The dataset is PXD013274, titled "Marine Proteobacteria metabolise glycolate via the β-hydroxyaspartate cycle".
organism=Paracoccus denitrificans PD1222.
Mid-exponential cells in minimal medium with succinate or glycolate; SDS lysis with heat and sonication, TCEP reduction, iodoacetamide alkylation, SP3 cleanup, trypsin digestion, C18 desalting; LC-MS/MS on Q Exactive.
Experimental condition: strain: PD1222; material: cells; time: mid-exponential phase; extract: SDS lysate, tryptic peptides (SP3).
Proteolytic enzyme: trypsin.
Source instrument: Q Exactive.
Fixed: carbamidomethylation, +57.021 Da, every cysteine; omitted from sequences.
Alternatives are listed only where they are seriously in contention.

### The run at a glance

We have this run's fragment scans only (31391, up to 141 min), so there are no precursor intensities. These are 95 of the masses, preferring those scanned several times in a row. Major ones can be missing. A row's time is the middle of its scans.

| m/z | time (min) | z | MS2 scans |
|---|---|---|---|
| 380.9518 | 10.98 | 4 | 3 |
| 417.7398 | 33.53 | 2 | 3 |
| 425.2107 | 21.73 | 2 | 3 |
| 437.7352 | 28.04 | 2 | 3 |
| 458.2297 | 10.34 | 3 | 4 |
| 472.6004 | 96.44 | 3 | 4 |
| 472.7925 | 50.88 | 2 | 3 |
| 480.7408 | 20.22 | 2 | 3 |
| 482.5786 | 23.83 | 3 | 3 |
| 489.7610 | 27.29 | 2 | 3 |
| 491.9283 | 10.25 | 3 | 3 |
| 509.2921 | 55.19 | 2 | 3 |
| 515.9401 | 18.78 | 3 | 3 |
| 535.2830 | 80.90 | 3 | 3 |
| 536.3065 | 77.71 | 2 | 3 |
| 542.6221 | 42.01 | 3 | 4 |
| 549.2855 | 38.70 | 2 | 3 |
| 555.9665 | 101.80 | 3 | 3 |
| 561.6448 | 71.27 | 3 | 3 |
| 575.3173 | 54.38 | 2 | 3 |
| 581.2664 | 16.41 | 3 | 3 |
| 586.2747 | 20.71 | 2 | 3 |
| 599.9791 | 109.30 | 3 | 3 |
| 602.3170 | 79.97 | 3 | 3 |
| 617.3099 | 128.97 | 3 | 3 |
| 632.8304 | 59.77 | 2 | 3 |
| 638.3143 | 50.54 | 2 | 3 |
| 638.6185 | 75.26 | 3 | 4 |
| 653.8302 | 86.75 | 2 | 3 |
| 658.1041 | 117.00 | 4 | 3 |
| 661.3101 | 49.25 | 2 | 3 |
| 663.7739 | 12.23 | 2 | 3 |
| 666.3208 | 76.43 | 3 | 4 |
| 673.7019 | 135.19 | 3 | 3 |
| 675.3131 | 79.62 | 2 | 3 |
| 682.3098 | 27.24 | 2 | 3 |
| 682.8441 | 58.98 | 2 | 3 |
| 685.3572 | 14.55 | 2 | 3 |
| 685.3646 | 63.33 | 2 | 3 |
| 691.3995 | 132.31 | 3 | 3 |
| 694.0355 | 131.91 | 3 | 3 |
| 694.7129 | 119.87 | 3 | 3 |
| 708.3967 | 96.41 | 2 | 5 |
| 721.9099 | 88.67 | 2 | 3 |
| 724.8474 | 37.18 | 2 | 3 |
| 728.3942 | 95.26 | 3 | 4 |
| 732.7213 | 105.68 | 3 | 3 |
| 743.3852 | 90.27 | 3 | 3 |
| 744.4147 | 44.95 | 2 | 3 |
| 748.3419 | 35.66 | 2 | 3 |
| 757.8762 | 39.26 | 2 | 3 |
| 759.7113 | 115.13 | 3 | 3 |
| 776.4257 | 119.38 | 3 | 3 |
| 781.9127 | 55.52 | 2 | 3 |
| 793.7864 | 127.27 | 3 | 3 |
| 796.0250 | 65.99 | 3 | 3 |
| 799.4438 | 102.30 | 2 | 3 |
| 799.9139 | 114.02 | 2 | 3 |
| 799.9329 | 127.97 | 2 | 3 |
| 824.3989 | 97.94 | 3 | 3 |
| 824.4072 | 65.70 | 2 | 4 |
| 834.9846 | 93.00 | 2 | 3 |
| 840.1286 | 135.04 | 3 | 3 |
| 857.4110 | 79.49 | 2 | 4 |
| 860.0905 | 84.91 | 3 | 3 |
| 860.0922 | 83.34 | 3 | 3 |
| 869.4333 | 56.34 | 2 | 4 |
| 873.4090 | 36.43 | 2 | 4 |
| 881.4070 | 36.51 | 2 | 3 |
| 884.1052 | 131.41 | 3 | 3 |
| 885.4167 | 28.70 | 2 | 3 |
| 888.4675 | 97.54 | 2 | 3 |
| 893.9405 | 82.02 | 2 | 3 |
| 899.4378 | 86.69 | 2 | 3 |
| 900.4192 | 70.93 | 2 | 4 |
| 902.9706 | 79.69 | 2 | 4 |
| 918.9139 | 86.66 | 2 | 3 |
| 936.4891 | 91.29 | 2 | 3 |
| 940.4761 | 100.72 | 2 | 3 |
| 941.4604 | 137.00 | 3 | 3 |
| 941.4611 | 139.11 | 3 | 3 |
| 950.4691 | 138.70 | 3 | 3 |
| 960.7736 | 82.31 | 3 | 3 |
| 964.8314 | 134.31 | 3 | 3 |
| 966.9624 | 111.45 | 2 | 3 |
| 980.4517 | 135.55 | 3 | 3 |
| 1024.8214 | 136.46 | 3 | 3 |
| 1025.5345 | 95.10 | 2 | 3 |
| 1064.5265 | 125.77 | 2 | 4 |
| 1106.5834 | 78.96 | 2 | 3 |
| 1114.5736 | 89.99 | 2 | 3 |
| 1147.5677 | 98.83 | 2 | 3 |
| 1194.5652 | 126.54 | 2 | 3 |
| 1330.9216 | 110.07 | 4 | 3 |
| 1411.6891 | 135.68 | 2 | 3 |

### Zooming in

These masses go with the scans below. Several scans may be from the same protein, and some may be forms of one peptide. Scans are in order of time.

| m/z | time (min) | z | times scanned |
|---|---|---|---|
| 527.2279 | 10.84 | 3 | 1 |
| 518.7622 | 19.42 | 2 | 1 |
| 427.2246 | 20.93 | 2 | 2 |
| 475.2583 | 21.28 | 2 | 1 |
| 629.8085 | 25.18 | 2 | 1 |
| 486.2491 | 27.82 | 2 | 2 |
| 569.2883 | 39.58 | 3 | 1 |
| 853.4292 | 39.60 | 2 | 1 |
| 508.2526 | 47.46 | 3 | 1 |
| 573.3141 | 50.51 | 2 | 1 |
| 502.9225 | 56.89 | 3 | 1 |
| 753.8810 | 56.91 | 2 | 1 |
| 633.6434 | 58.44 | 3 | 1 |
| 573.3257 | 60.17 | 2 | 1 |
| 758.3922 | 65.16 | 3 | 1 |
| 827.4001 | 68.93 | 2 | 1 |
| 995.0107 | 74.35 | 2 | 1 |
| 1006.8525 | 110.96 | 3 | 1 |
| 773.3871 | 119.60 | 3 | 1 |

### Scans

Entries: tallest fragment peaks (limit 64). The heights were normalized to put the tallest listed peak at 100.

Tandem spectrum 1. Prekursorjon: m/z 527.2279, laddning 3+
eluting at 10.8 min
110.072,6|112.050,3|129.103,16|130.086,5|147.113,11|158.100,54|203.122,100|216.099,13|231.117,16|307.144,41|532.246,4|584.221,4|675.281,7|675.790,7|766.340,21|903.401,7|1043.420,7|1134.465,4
Proposed sequence: MVSQCAHGTVSDCK
Certainty: probable, 90%
Source protein: Transcriptional regulator, MerR family (Pden_0211, A1AYI1)
Marked peaks: immonium H 110.072; y1-H2O 129.103; y1-NH3 130.086; y1 147.113; a2 203.122; internal SQ 216.099; b2 231.117; y2 307.144; y12++ 675.281; y7 766.340; y8 903.401; y10 1134.465

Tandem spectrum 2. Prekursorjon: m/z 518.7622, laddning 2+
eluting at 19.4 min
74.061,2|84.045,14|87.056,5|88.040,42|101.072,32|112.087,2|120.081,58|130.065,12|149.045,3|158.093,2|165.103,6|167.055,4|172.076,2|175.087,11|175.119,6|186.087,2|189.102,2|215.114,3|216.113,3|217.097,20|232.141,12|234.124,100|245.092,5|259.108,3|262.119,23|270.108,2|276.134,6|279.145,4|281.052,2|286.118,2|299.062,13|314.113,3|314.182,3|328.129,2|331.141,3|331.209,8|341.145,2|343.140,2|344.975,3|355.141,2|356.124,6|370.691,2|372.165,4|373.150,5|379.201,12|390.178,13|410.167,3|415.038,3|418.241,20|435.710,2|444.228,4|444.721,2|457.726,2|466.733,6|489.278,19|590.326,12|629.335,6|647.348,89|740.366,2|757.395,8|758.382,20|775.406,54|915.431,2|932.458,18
Proposed sequence: NFQGTASVGR
Certainty: secure, 99%
Source protein: ErfK/YbiS/YcfS/YnhG family protein (Pden_0807, A1B075)
Marked peaks: immonium T 74.061; immonium Q-NH3 84.045; a1 87.056; immonium Q 101.072; immonium R-NH3 112.087; immonium F 120.081; y1-NH3 158.093; y1 175.119; internal QG 186.087; y2-NH3 215.114; y2 232.141; a2 234.124; b2-NH3 245.092; b2 262.119; internal FQ 276.134; y3-NH3 314.182; y3 331.209; b3-H2O 372.165; b3-NH3 373.150; y8-H2O++ 379.201; b3 390.178; y4 418.241; y5 489.278; y6 590.326; y7-H2O 629.335; y7 647.348; y8-H2O 757.395; y8-NH3 758.382; y8 775.406

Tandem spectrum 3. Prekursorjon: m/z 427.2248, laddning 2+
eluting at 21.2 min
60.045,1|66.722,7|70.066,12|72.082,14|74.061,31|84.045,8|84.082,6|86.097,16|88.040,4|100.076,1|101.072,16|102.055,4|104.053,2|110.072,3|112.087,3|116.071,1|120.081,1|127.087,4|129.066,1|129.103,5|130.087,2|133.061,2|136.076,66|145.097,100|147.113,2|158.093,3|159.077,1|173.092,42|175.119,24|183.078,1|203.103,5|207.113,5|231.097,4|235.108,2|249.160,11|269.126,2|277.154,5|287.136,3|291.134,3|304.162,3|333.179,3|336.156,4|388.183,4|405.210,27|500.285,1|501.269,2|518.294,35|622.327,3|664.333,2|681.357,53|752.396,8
Proposed sequence: TAYLTER
Certainty: secure, 99%
Source protein: ErfK/YbiS/YcfS/YnhG family protein (Pden_0807, A1B075)
Marked peaks: a1 74.061; immonium E-H2O 84.045; immonium L/I 86.097; immonium E 102.055; immonium R-NH3 112.087; immonium Y 136.076; a2 145.097; y1-NH3 158.093; b2 173.092; y1 175.119; internal TE-CO 203.103; internal AY-CO 207.113; internal TE 231.097; internal AY 235.108; internal YL-CO 249.160; internal YL 277.154; y2-NH3 287.136; y2 304.162; b3 336.156; y3-NH3 388.183; y3 405.210; y4-H2O 500.285; y4-NH3 501.269; y4 518.294; y5-NH3 664.333; y5 681.357; y6 752.396

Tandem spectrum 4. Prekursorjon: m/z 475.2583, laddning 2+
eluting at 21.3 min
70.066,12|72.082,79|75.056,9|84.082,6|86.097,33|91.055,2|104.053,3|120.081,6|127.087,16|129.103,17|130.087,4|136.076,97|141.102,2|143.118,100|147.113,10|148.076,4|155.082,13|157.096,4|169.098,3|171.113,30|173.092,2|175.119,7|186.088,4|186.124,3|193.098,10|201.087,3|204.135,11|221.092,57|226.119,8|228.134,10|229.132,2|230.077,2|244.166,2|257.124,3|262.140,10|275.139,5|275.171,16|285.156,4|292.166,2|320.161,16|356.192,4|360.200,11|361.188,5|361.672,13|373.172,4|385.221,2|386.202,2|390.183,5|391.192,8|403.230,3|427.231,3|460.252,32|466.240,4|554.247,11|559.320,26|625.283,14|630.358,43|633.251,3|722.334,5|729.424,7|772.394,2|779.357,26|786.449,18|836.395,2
Proposed sequence: YGVAVGQAGK
Certainty: secure, 99%
Source protein: ErfK/YbiS/YcfS/YnhG family protein (Pden_0807, A1B075)
Marked peaks: immonium V 72.082; immonium K-NH3 84.082; y1-H2O 129.103; y1-NH3 130.087; immonium Y 136.076; y1 147.113; internal GV 157.096; internal GQ 186.088; y2-H2O 186.124; a2 193.098; y2 204.135; b2 221.092; internal GQA 257.124; y3 275.171; internal VGQ 285.156; a3 292.166; b3 320.161; internal AVGQ 356.192; y4-H2O 385.221; y4-NH3 386.202; y4 403.230; y5 460.252; y6 559.320; y7 630.358; y8 729.424; y9 786.449
Further peaks fit a co-eluting peptide: GIGPAYEDK, charge 2, m/z 475.23; its peaks: b2 171.113; b3 228.134; y2 262.140; y4 554.247; y5 625.283; y6 722.334; y7 779.357

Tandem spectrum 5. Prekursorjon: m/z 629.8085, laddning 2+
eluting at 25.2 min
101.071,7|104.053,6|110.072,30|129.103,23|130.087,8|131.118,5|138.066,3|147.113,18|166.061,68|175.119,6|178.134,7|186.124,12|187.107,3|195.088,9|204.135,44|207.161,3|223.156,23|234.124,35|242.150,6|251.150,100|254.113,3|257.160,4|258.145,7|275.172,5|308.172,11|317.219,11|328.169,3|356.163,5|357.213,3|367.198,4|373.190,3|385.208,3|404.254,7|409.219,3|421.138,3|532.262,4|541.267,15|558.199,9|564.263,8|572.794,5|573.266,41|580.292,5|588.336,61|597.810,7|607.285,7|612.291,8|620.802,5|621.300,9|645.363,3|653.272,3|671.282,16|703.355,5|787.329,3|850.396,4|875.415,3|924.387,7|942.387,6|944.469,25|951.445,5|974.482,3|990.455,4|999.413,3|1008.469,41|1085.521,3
Proposed sequence: IHGTM(ox)DPSSIGK
Certainty: secure, 99%
Source protein: ErfK/YbiS/YcfS/YnhG family protein (Pden_0807, A1B075)
Marked peaks: immonium M 104.053; immonium H 110.072; y1-H2O 129.103; y1-NH3 130.087; y1 147.113; y2-H2O 186.124; y2-NH3 187.107; internal HG 195.088; y2 204.135; a2 223.156; b2 251.150; internal SIG 258.145; b3 308.172; y3 317.219; internal PSSI 385.208; y4 404.254; b4 409.219; internal GTM(ox)D 421.138; y11-CH4SO++ 541.267; y11-H2O++ 564.263; y11++ 573.266; y6 588.336; prec-CH4SO++ 597.810; b6-CH4SO 607.285; prec-H2O++ 620.802; prec-NH3++ 621.300; b6-H2O 653.272; b6 671.282; y8 850.396; b9-H2O 924.387; y10-CH4SO 944.469; y9 951.445; y10-H2O 990.455; y10 1008.469

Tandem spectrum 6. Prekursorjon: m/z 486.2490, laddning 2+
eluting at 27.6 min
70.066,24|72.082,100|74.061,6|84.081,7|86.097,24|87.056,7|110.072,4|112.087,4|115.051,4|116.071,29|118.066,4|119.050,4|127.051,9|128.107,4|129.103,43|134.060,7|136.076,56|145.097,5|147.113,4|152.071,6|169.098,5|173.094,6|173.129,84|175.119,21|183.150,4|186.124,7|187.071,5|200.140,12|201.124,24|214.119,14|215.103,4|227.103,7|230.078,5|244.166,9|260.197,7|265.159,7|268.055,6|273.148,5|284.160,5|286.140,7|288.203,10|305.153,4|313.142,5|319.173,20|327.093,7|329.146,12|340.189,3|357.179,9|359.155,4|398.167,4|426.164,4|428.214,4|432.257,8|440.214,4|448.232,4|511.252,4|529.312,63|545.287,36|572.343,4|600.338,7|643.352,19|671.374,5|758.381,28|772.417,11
Proposed sequence: GGVDNPLGSR
Certainty: secure, 99%
Source protein: ErfK/YbiS/YcfS/YnhG family protein (Pden_0807, A1B075)
Marked peaks: immonium P 70.066; immonium V 72.082; immonium L/I 86.097; a2 87.056; immonium R-NH3 112.087; b2 115.051; y1 175.119; a3 186.124; b3 214.119; internal VD 215.103; internal DN 230.078; y5++ 265.159; y3 319.173; b4 329.146; b5-NH3 426.164; y4 432.257; internal DNPL 440.214; y5 529.312; y6 643.352; y7 758.381

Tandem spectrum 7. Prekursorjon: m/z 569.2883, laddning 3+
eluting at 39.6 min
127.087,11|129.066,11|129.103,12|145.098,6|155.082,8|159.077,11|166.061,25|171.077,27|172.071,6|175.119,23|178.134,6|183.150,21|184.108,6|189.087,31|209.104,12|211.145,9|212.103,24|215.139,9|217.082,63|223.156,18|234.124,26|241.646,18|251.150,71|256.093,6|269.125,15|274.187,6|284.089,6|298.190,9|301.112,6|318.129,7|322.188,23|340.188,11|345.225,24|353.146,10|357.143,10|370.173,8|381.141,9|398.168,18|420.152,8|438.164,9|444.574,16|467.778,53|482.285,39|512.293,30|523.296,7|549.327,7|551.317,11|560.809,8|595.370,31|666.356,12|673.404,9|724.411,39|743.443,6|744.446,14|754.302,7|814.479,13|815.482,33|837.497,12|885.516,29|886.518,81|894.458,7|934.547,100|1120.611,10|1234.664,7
Proposed sequence: TDTGPNGEPIEIHAVR
Certainty: secure, 99%
Source protein: ErfK/YbiS/YcfS/YnhG family protein (Pden_0807, A1B075)
Marked peaks: internal GP-CO 127.087; internal GP 155.082; internal TG 159.077; internal NG 172.071; y1 175.119; internal PI-CO 183.150; internal PN-CO 184.108; a2 189.087; internal HA 209.104; internal PI 211.145; internal PN 212.103; b2 217.082; internal IH-CO 223.156; y4++ 241.646; internal IH 251.150; internal GPN 269.125; y2 274.187; y5++ 298.190; internal NGE 301.112; b3 318.129; internal IHA 322.188; internal EPI 340.188; y3 345.225; b4-H2O 357.143; internal TGPN 370.173; internal PNGE 398.168; y8++ 467.778; y4 482.285; y9-H2O++ 523.296; y10++ 560.809; y5 595.370; y12++ 666.356; y6 724.411; b8-H2O 754.302; y7 837.497; y8 934.547; y10 1120.611; y11 1234.664

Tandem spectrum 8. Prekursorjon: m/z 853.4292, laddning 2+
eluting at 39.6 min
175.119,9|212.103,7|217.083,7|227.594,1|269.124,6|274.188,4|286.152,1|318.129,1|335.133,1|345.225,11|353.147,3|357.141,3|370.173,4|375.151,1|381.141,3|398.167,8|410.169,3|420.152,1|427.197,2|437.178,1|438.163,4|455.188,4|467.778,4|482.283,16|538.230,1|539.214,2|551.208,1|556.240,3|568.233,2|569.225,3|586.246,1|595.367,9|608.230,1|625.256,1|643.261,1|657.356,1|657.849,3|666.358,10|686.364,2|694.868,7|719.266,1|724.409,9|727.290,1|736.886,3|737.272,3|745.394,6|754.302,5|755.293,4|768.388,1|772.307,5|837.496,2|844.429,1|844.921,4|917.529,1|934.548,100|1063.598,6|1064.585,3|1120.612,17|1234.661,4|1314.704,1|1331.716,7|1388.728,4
Same neutral mass as scan 7, at another charge and at about the same time. The peaks in common include scan 7's y5, y6, y7, y8, y8++, y10, y11 and y12++.
Proposed sequence: TDTGPNGEPIEIHAVR
Certainty: secure, 99%
Source protein: ErfK/YbiS/YcfS/YnhG family protein (Pden_0807, A1B075)
Marked peaks: y1 175.119; internal PN 212.103; b2 217.083; internal GPN 269.124; y2 274.188; b3 318.129; y3 345.225; b4-H2O 357.141; internal TGPN 370.173; b4 375.151; internal PNGE 398.167; y8++ 467.778; y4 482.283; b6-H2O 568.233; b6-NH3 569.225; b6 586.246; y5 595.367; b7-H2O 625.256; b7 643.261; y12-H2O++ 657.356; y12-NH3++ 657.849; y12++ 666.358; y13++ 694.868; y6 724.409; y14-NH3++ 736.886; y14++ 745.394; b8-H2O 754.302; b8-NH3 755.293; b8 772.307; y7 837.496; prec-H2O++ 844.429; prec-NH3++ 844.921; y8-NH3 917.529; y8 934.548; y9 1063.598; y10 1120.612; y11 1234.661; y12 1331.716; y13 1388.728

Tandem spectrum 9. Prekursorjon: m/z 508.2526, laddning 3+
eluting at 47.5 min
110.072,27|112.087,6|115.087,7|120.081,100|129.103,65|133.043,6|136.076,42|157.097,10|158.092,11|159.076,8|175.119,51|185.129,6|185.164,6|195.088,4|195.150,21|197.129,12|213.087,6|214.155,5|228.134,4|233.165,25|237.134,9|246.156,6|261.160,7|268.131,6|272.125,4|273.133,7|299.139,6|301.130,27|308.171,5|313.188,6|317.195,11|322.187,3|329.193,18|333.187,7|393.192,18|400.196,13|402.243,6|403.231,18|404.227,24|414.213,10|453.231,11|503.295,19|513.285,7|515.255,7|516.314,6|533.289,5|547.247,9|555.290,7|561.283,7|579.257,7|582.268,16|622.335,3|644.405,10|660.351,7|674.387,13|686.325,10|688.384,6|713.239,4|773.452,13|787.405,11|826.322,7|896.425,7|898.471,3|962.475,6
Proposed sequence: FLYHVLGNGEAM(ox)R
Certainty: secure, 99%
Source protein: ErfK/YbiS/YcfS/YnhG family protein (Pden_0807, A1B075)
Marked peaks: immonium H 110.072; immonium R-NH3 112.087; immonium F 120.081; immonium Y 136.076; y1-NH3 158.092; y1 175.119; a2 233.165; b2 261.160; y3-CH4SO 329.193; y3 393.192; internal YHV 400.196; internal LYH 414.213; internal LYHV 513.285; y5-CH4SO 515.255; a4 533.289; b4 561.283; y5 579.257; b5 660.351; y7-CH4SO 686.325; y9-CH4SO 898.471; y9 962.475

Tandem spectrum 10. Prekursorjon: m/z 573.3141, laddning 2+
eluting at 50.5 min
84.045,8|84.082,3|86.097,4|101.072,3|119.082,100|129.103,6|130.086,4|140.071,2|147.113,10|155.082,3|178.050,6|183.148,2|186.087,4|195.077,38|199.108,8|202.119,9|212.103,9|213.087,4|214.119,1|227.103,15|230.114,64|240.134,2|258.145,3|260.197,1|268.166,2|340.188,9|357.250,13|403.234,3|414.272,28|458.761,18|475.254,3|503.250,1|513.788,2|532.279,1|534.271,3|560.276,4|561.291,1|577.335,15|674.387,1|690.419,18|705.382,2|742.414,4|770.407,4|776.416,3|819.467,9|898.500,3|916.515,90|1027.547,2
Proposed sequence: TQPELYGPLK
Certainty: secure, 99%
Source protein: ErfK/YbiS/YcfS/YnhG family protein (Pden_0807, A1B075)
Marked peaks: immonium E-H2O 84.045; immonium K-NH3 84.082; immonium L/I 86.097; immonium Q 101.072; y1-H2O 129.103; y1-NH3 130.086; y1 147.113; internal GP 155.082; internal PE-CO 199.108; a2 202.119; b2-H2O 212.103; b2-NH3 213.087; internal PE 227.103; b2 230.114; y2 260.197; internal GPL 268.166; internal PEL 340.188; y3 357.250; y4 414.272; y8++ 458.761; internal PELY 503.250; y9-H2O++ 513.788; internal PELYG 560.276; y5 577.335; y6 690.419; y7 819.467; y8-H2O 898.500; y8 916.515; y9-NH3 1027.547

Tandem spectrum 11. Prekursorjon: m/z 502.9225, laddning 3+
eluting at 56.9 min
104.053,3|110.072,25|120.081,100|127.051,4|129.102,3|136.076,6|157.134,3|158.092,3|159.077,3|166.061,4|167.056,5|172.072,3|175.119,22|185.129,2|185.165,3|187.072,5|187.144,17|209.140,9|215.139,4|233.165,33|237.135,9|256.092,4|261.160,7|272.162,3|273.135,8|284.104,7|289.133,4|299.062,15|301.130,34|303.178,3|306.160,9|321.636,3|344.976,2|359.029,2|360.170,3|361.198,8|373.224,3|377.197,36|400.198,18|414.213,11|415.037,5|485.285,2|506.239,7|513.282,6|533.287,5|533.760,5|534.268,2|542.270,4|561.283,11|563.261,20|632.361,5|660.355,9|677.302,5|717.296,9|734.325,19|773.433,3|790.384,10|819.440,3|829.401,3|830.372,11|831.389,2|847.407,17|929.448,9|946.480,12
Compared with scan 9, the neutral mass is about 15.99 Da lighter. Recurring here: scan 9's b2, b4, b5 and y1. Shifted by that mass: that scan's y3 to 377.197, y5 to 563.261, y9 to 946.480.
Proposed sequence: FLYHVLGNGEAMR
Certainty: secure, 99%
Source protein: ErfK/YbiS/YcfS/YnhG family protein (Pden_0807, A1B075)
Marked peaks: immonium M 104.053; immonium H 110.072; immonium F 120.081; immonium Y 136.076; y1-NH3 158.092; internal GE-CO 159.077; internal GN 172.072; y1 175.119; internal GE 187.072; internal HV-CO 209.140; a2 233.165; internal HV 237.135; b2 261.160; internal YH-CO 273.135; y2-NH3 289.133; internal YH 301.130; y2 306.160; y3-NH3 360.170; y3 377.197; internal YHV 400.198; internal LYH 414.213; y4 506.239; internal LYHV 513.282; a4 533.287; y10-NH3++ 533.760; y10++ 542.270; b4 561.283; y5 563.261; b5 660.355; y6 677.302; y7-NH3 717.296; y7 734.325; b6 773.433; y8-H2O 829.401; y8 847.407; y9-NH3 929.448; y9 946.480

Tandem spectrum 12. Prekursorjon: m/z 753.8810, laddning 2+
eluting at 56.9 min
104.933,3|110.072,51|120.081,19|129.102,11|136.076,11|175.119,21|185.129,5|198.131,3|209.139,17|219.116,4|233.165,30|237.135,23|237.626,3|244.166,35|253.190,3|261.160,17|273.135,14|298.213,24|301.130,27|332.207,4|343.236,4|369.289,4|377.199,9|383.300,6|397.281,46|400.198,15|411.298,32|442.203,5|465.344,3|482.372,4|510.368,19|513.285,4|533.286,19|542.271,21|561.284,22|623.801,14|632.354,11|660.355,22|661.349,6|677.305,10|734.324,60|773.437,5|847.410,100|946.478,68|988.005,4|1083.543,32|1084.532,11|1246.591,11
The same neutral mass as scan 11, in a different charge state and at about the same time. Recurring here: scan 11's b6, y1, y3, y6, y7, y8, y9 and y10++.
Proposed sequence: FLYHVLGNGEAMR
Certainty: secure, 99%
Source protein: ErfK/YbiS/YcfS/YnhG family protein (Pden_0807, A1B075)
Marked peaks: immonium H 110.072; immonium F 120.081; immonium Y 136.076; y1 175.119; internal HV-CO 209.139; a2 233.165; internal HV 237.135; b2 261.160; internal YH-CO 273.135; internal YH 301.130; y3 377.199; internal YHV 400.198; internal LYHV 513.285; a4 533.286; y10++ 542.271; b4 561.284; y11++ 623.801; a5 632.354; b5 660.355; y6 677.305; y7 734.324; b6 773.437; y8 847.410; y9 946.478; y10 1083.543; y11 1246.591

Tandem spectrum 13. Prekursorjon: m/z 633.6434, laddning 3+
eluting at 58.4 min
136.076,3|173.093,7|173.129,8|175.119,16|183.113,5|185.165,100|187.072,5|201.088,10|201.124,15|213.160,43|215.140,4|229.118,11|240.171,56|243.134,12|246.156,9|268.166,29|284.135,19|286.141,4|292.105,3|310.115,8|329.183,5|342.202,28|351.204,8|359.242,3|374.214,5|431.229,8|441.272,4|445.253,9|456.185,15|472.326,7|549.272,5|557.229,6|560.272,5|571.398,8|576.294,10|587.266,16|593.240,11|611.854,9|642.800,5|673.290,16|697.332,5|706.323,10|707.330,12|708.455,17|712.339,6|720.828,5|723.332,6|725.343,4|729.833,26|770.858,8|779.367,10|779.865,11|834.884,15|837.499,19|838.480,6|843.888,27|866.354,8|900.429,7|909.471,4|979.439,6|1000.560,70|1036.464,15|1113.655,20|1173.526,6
Proposed sequence: VIEVLGDHGLCLHGDHGA
Certainty: secure, 99%
Source protein: Transcriptional regulator, MerR family (Pden_0211, A1AYI1)
Marked peaks: a2 185.165; internal EV-CO 201.124; b2 213.160; internal IE-CO 215.140; internal EV 229.118; internal IE 243.134; y3 284.135; internal LGD 286.141; internal GDH 310.115; b3 342.202; b4 441.272; y5 456.185; y11++ 587.266; y6 593.240; y13++ 673.290; y7 706.323; y14-H2O++ 720.828; y14++ 729.833; y15++ 779.367; y15++ M+1 779.865; y16-H2O++ 834.884; y16++ 843.888; y8 866.354; y17++ 900.429; y9 979.439; y10 1036.464; y11 1173.526

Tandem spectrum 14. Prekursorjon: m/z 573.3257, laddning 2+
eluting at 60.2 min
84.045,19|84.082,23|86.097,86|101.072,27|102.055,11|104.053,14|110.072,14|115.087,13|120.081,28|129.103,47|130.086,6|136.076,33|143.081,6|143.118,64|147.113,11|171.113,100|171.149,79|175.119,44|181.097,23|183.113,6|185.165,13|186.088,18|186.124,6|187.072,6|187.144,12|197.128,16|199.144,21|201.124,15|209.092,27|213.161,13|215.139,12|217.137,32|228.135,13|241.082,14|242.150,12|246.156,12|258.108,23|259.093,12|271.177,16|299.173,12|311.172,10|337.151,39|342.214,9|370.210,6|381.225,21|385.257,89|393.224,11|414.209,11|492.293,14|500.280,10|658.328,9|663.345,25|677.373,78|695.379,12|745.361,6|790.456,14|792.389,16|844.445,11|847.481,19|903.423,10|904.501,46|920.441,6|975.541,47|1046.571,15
Proposed sequence: VAAGGLGQVFAR
Certainty: secure, 99%
Source protein: YjiS-like domain-containing protein (Pden_4947, A1BBW3)
Marked peaks: immonium Q-NH3 84.045; immonium L/I 86.097; immonium Q 101.072; internal AA-CO 115.087; immonium F 120.081; internal AA 143.081; a2 143.118; b2 171.113; y1 175.119; internal GQ 186.088; internal QV 228.135; b3 242.150; y2 246.156; a4 271.177; b4 299.173; y3 393.224; y4 492.293; y6 677.373; y7 790.456; y8 847.481; y9 904.501; y10 975.541; y11 1046.571

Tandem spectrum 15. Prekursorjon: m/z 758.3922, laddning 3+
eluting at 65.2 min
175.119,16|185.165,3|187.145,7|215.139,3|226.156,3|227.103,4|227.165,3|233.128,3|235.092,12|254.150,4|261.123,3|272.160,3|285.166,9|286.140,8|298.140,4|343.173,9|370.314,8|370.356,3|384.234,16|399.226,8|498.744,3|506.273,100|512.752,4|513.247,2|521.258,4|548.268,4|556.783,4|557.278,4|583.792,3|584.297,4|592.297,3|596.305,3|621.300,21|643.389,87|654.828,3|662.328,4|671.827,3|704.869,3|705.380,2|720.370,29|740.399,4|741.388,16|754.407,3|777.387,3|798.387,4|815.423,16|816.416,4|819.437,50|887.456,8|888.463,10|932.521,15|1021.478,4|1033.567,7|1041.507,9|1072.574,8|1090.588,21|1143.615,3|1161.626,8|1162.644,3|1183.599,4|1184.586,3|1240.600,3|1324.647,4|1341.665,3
Proposed sequence: QRVPYNGPEAAGTIVVDPYAR
Certainty: secure, 99%
Source protein: ErfK/YbiS/YcfS/YnhG family protein (Pden_0807, A1B075)
Marked peaks: y1 175.119; internal TI-CO 187.145; internal TI 215.139; internal PE 227.103; internal PY-CO 233.128; internal GTI-H2O 254.150; internal PY 261.123; internal GTI 272.160; b2 285.166; internal PEA 298.140; b3 384.234; y4 506.273; b9-NH3++ 512.752; b9++ 521.258; b10-NH3++ 548.268; b10++ 556.783; b11-NH3++ 583.792; b11-NH3++ M+1 584.297; b11++ 592.297; y5 621.300; b13-H2O++ 662.328; y6 720.370; b7-NH3 798.387; b7 815.423; y7 819.437; y8 932.521; y9 1033.567; b9 1041.507; y10-H2O 1072.574; y10 1090.588; y11-H2O 1143.615; y11 1161.626; b11 1183.599; b12 1240.600; b13-NH3 1324.647; b13 1341.665

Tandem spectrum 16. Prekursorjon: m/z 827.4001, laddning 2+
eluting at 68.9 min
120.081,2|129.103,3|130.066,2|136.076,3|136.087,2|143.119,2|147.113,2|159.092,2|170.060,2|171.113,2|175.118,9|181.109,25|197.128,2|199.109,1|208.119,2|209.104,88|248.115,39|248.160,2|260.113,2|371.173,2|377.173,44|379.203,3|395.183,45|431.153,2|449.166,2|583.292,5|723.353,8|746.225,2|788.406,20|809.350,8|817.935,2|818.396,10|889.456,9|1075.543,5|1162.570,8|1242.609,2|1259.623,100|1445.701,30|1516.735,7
Proposed sequence: HAWPSWTPTANMVR
Certainty: secure, 99%
Source protein: ErfK/YbiS/YcfS/YnhG family protein (Pden_0807, A1B075)
Marked peaks: immonium W 159.092; internal TP-CO 171.113; y1 175.118; a2 181.109; internal TP 199.109; b2 209.104; internal WPS 371.173; b3-H2O 377.173; b3 395.183; y12++ 723.353; y7 788.406; prec-H2O++ 818.396; y8 889.456; y9 1075.543; y10 1162.570; y11 1259.623; y12 1445.701; y13 1516.735

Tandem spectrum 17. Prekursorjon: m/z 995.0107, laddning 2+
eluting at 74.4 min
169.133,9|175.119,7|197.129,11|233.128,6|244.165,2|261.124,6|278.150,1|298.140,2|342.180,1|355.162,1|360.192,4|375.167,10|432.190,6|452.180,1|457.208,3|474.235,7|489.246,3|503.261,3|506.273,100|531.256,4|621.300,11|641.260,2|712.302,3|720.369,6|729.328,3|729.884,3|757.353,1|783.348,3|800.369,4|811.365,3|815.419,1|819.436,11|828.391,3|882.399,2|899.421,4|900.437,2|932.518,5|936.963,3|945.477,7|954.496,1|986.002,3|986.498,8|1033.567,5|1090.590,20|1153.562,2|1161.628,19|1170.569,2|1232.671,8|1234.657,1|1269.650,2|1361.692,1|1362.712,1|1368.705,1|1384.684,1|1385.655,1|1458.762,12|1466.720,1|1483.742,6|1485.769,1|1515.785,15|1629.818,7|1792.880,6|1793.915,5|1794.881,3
Compared with scan 15, this peptide measures about 284.15 Da lighter. Recurring here: scan 15's y4, y5, y6, y7, y8, y9, y10 and y11. Shifted by that mass: scan 15's b9 to 757.353 (b7 here).
Proposed sequence: VPYNGPEAAGTIVVDPYAR
Certainty: secure, 99%
Source protein: ErfK/YbiS/YcfS/YnhG family protein (Pden_0807, A1B075)
Marked peaks: a2 169.133; y1 175.119; b2 197.129; internal PY-CO 233.128; internal PY 261.124; internal PEA 298.140; b3-H2O 342.180; internal GPEA 355.162; b3 360.192; internal PYN 375.167; internal PYNG 432.190; b4-NH3 457.208; b4 474.235; y4-NH3 489.246; a5 503.261; y4 506.273; b5 531.256; y5 621.300; y6 720.369; y14++ 729.884; b7 757.353; b8-NH3 811.365; y16++ 815.419; y7 819.436; b8 828.391; b9-NH3 882.399; b9 899.421; y8 932.518; y18-NH3++ 936.963; y18++ 945.477; prec-H2O++ 986.002; prec-NH3++ 986.498; y9 1033.567; y10 1090.590; b12-NH3 1153.562; y11 1161.628; b12 1170.569; y12 1232.671; b13 1269.650; b14 1368.705; y14 1458.762; b15-NH3 1466.720; b15 1483.742; y15 1515.785; y16 1629.818; y17 1792.880

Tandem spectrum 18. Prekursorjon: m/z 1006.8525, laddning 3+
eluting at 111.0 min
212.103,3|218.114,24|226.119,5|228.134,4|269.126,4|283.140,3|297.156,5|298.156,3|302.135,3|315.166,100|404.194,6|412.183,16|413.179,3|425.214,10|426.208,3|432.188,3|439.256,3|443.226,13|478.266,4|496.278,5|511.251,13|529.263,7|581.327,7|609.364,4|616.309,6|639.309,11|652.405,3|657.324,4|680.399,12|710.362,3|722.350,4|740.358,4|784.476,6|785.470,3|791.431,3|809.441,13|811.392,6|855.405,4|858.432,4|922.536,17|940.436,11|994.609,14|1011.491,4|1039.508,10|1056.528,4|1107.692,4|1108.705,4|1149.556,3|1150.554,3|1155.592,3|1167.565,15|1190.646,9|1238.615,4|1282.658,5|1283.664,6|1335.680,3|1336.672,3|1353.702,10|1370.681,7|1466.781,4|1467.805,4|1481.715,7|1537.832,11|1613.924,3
Proposed sequence: ALEGPLVELPNGYLAPAGGEVQTAEVQPAQ
Certainty: probable, 90%
Source protein: ErfK/YbiS/YcfS/YnhG family protein (Pden_0807, A1B075)
Marked peaks: internal PN 212.103; y2 218.114; internal QP 226.119; internal VQ 228.134; internal PNG 269.126; internal PAGG 283.140; y3-H2O 297.156; internal TAE 302.135; y3 315.166; internal PAGGE 412.183; y4-H2O 425.214; internal PNGY 432.188; internal PLVE 439.256; y4 443.226; internal PAGGEV 511.251; b6 581.327; internal PNGYLA 616.309; a7 652.405; b7 680.399; b8-H2O 791.431; b8 809.441; b9 922.536; b12 1190.646; y12-H2O 1238.615; b13-H2O 1335.680; b13-NH3 1336.672; b13 1353.702; b14 1466.781; y15 1481.715; b15 1537.832

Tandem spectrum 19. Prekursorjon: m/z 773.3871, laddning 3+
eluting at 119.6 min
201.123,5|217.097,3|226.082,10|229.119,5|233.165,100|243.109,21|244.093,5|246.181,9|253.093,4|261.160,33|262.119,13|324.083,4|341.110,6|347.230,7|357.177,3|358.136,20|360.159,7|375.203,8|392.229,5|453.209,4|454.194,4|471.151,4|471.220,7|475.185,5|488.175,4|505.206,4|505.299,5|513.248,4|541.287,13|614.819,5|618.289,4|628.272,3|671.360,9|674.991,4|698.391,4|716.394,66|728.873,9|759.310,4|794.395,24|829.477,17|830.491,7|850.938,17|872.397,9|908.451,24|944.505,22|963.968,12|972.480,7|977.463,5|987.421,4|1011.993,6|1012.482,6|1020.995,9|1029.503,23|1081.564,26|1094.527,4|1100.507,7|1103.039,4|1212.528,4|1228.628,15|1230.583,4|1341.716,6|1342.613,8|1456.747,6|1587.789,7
Proposed sequence: LFNQDIMDLFHDIPNGTTVK
Certainty: secure, 99%
Source protein: ErfK/YbiS/YcfS/YnhG family protein (Pden_0807, A1B075)
Marked peaks: internal TV 201.123; internal DI 229.119; a2 233.165; internal NQ 243.109; internal QD 244.093; y2 246.181; internal HD 253.093; b2 261.160; internal FN 262.119; y3 347.230; internal QDI 357.177; internal NQD 358.136; internal DIM 360.159; b3 375.203; internal NQDI 471.220; internal DIMD 475.185; internal FNQD 505.206; y5 505.299; internal DLFH 513.248; y10++ 541.287; y11++ 614.819; b5 618.289; y12++ 671.360; y7 716.394; y13++ 728.873; y14++ 794.395; y8 829.477; y15++ 850.938; y16++ 908.451; y9 944.505; y17-NH3++ 963.968; y17++ 972.480; b17-H2O++ 977.463; y18-NH3++ 1020.995; y18++ 1029.503; y10 1081.564; y19-NH3++ 1094.527; y19++ 1103.039; y11 1228.628; y12 1341.716; y13 1456.747; y14 1587.789

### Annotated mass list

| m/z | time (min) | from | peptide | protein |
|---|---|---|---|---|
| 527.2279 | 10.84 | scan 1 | MVSQCAHGTVSDCK | Transcriptional regulator, MerR family (A1AYI1) |
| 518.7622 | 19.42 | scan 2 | NFQGTASVGR | ErfK/YbiS/YcfS/YnhG family protein (A1B075) |
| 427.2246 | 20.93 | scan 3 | TAYLTER | ErfK/YbiS/YcfS/YnhG family protein (A1B075) |
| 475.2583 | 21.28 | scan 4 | YGVAVGQAGK | ErfK/YbiS/YcfS/YnhG family protein (A1B075) |
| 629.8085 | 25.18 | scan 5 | IHGTM(ox)DPSSIGK | ErfK/YbiS/YcfS/YnhG family protein (A1B075) |
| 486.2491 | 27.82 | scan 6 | GGVDNPLGSR | ErfK/YbiS/YcfS/YnhG family protein (A1B075) |
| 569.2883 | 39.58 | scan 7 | TDTGPNGEPIEIHAVR | ErfK/YbiS/YcfS/YnhG family protein (A1B075) |
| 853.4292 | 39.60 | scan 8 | TDTGPNGEPIEIHAVR | ErfK/YbiS/YcfS/YnhG family protein (A1B075) |
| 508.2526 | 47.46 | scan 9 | FLYHVLGNGEAM(ox)R | ErfK/YbiS/YcfS/YnhG family protein (A1B075) |
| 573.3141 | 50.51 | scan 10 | TQPELYGPLK | ErfK/YbiS/YcfS/YnhG family protein (A1B075) |
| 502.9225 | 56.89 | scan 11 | FLYHVLGNGEAMR | ErfK/YbiS/YcfS/YnhG family protein (A1B075) |
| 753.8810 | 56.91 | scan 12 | FLYHVLGNGEAMR | ErfK/YbiS/YcfS/YnhG family protein (A1B075) |
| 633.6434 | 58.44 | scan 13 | VIEVLGDHGLCLHGDHGA | Transcriptional regulator, MerR family (A1AYI1) |
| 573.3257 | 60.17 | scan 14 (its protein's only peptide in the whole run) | VAAGGLGQVFAR | YjiS-like domain-containing protein (A1BBW3) (rests on one peptide) |
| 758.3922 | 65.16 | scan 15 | QRVPYNGPEAAGTIVVDPYAR | ErfK/YbiS/YcfS/YnhG family protein (A1B075) |
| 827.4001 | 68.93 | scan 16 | HAWPSWTPTANMVR | ErfK/YbiS/YcfS/YnhG family protein (A1B075) |
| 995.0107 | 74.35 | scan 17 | VPYNGPEAAGTIVVDPYAR | ErfK/YbiS/YcfS/YnhG family protein (A1B075) |
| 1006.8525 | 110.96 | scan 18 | ALEGPLVELPNGYLAPAGGEVQTAEVQPAQ | ErfK/YbiS/YcfS/YnhG family protein (A1B075) |
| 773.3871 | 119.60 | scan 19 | LFNQDIMDLFHDIPNGTTVK | ErfK/YbiS/YcfS/YnhG family protein (A1B075) |

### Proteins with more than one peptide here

- Scans 1 and 13: 2 peptides of Transcriptional regulator, MerR family (Pden_0211, A1AYI1). These scans cover residues 109-140 of its 140 residues.
- Scans 2, 3, 4, 5, 6, 7, 8, 9, 10, 11, 12, 15, 16, 17, 18 and 19: 13 peptides of ErfK/YbiS/YcfS/YnhG family protein (Pden_0807, A1B075). These scans cover residues 38-60, 64-117, 119-142, 147-156, 171-182, 191-210 and 219-248 of its 248 residues.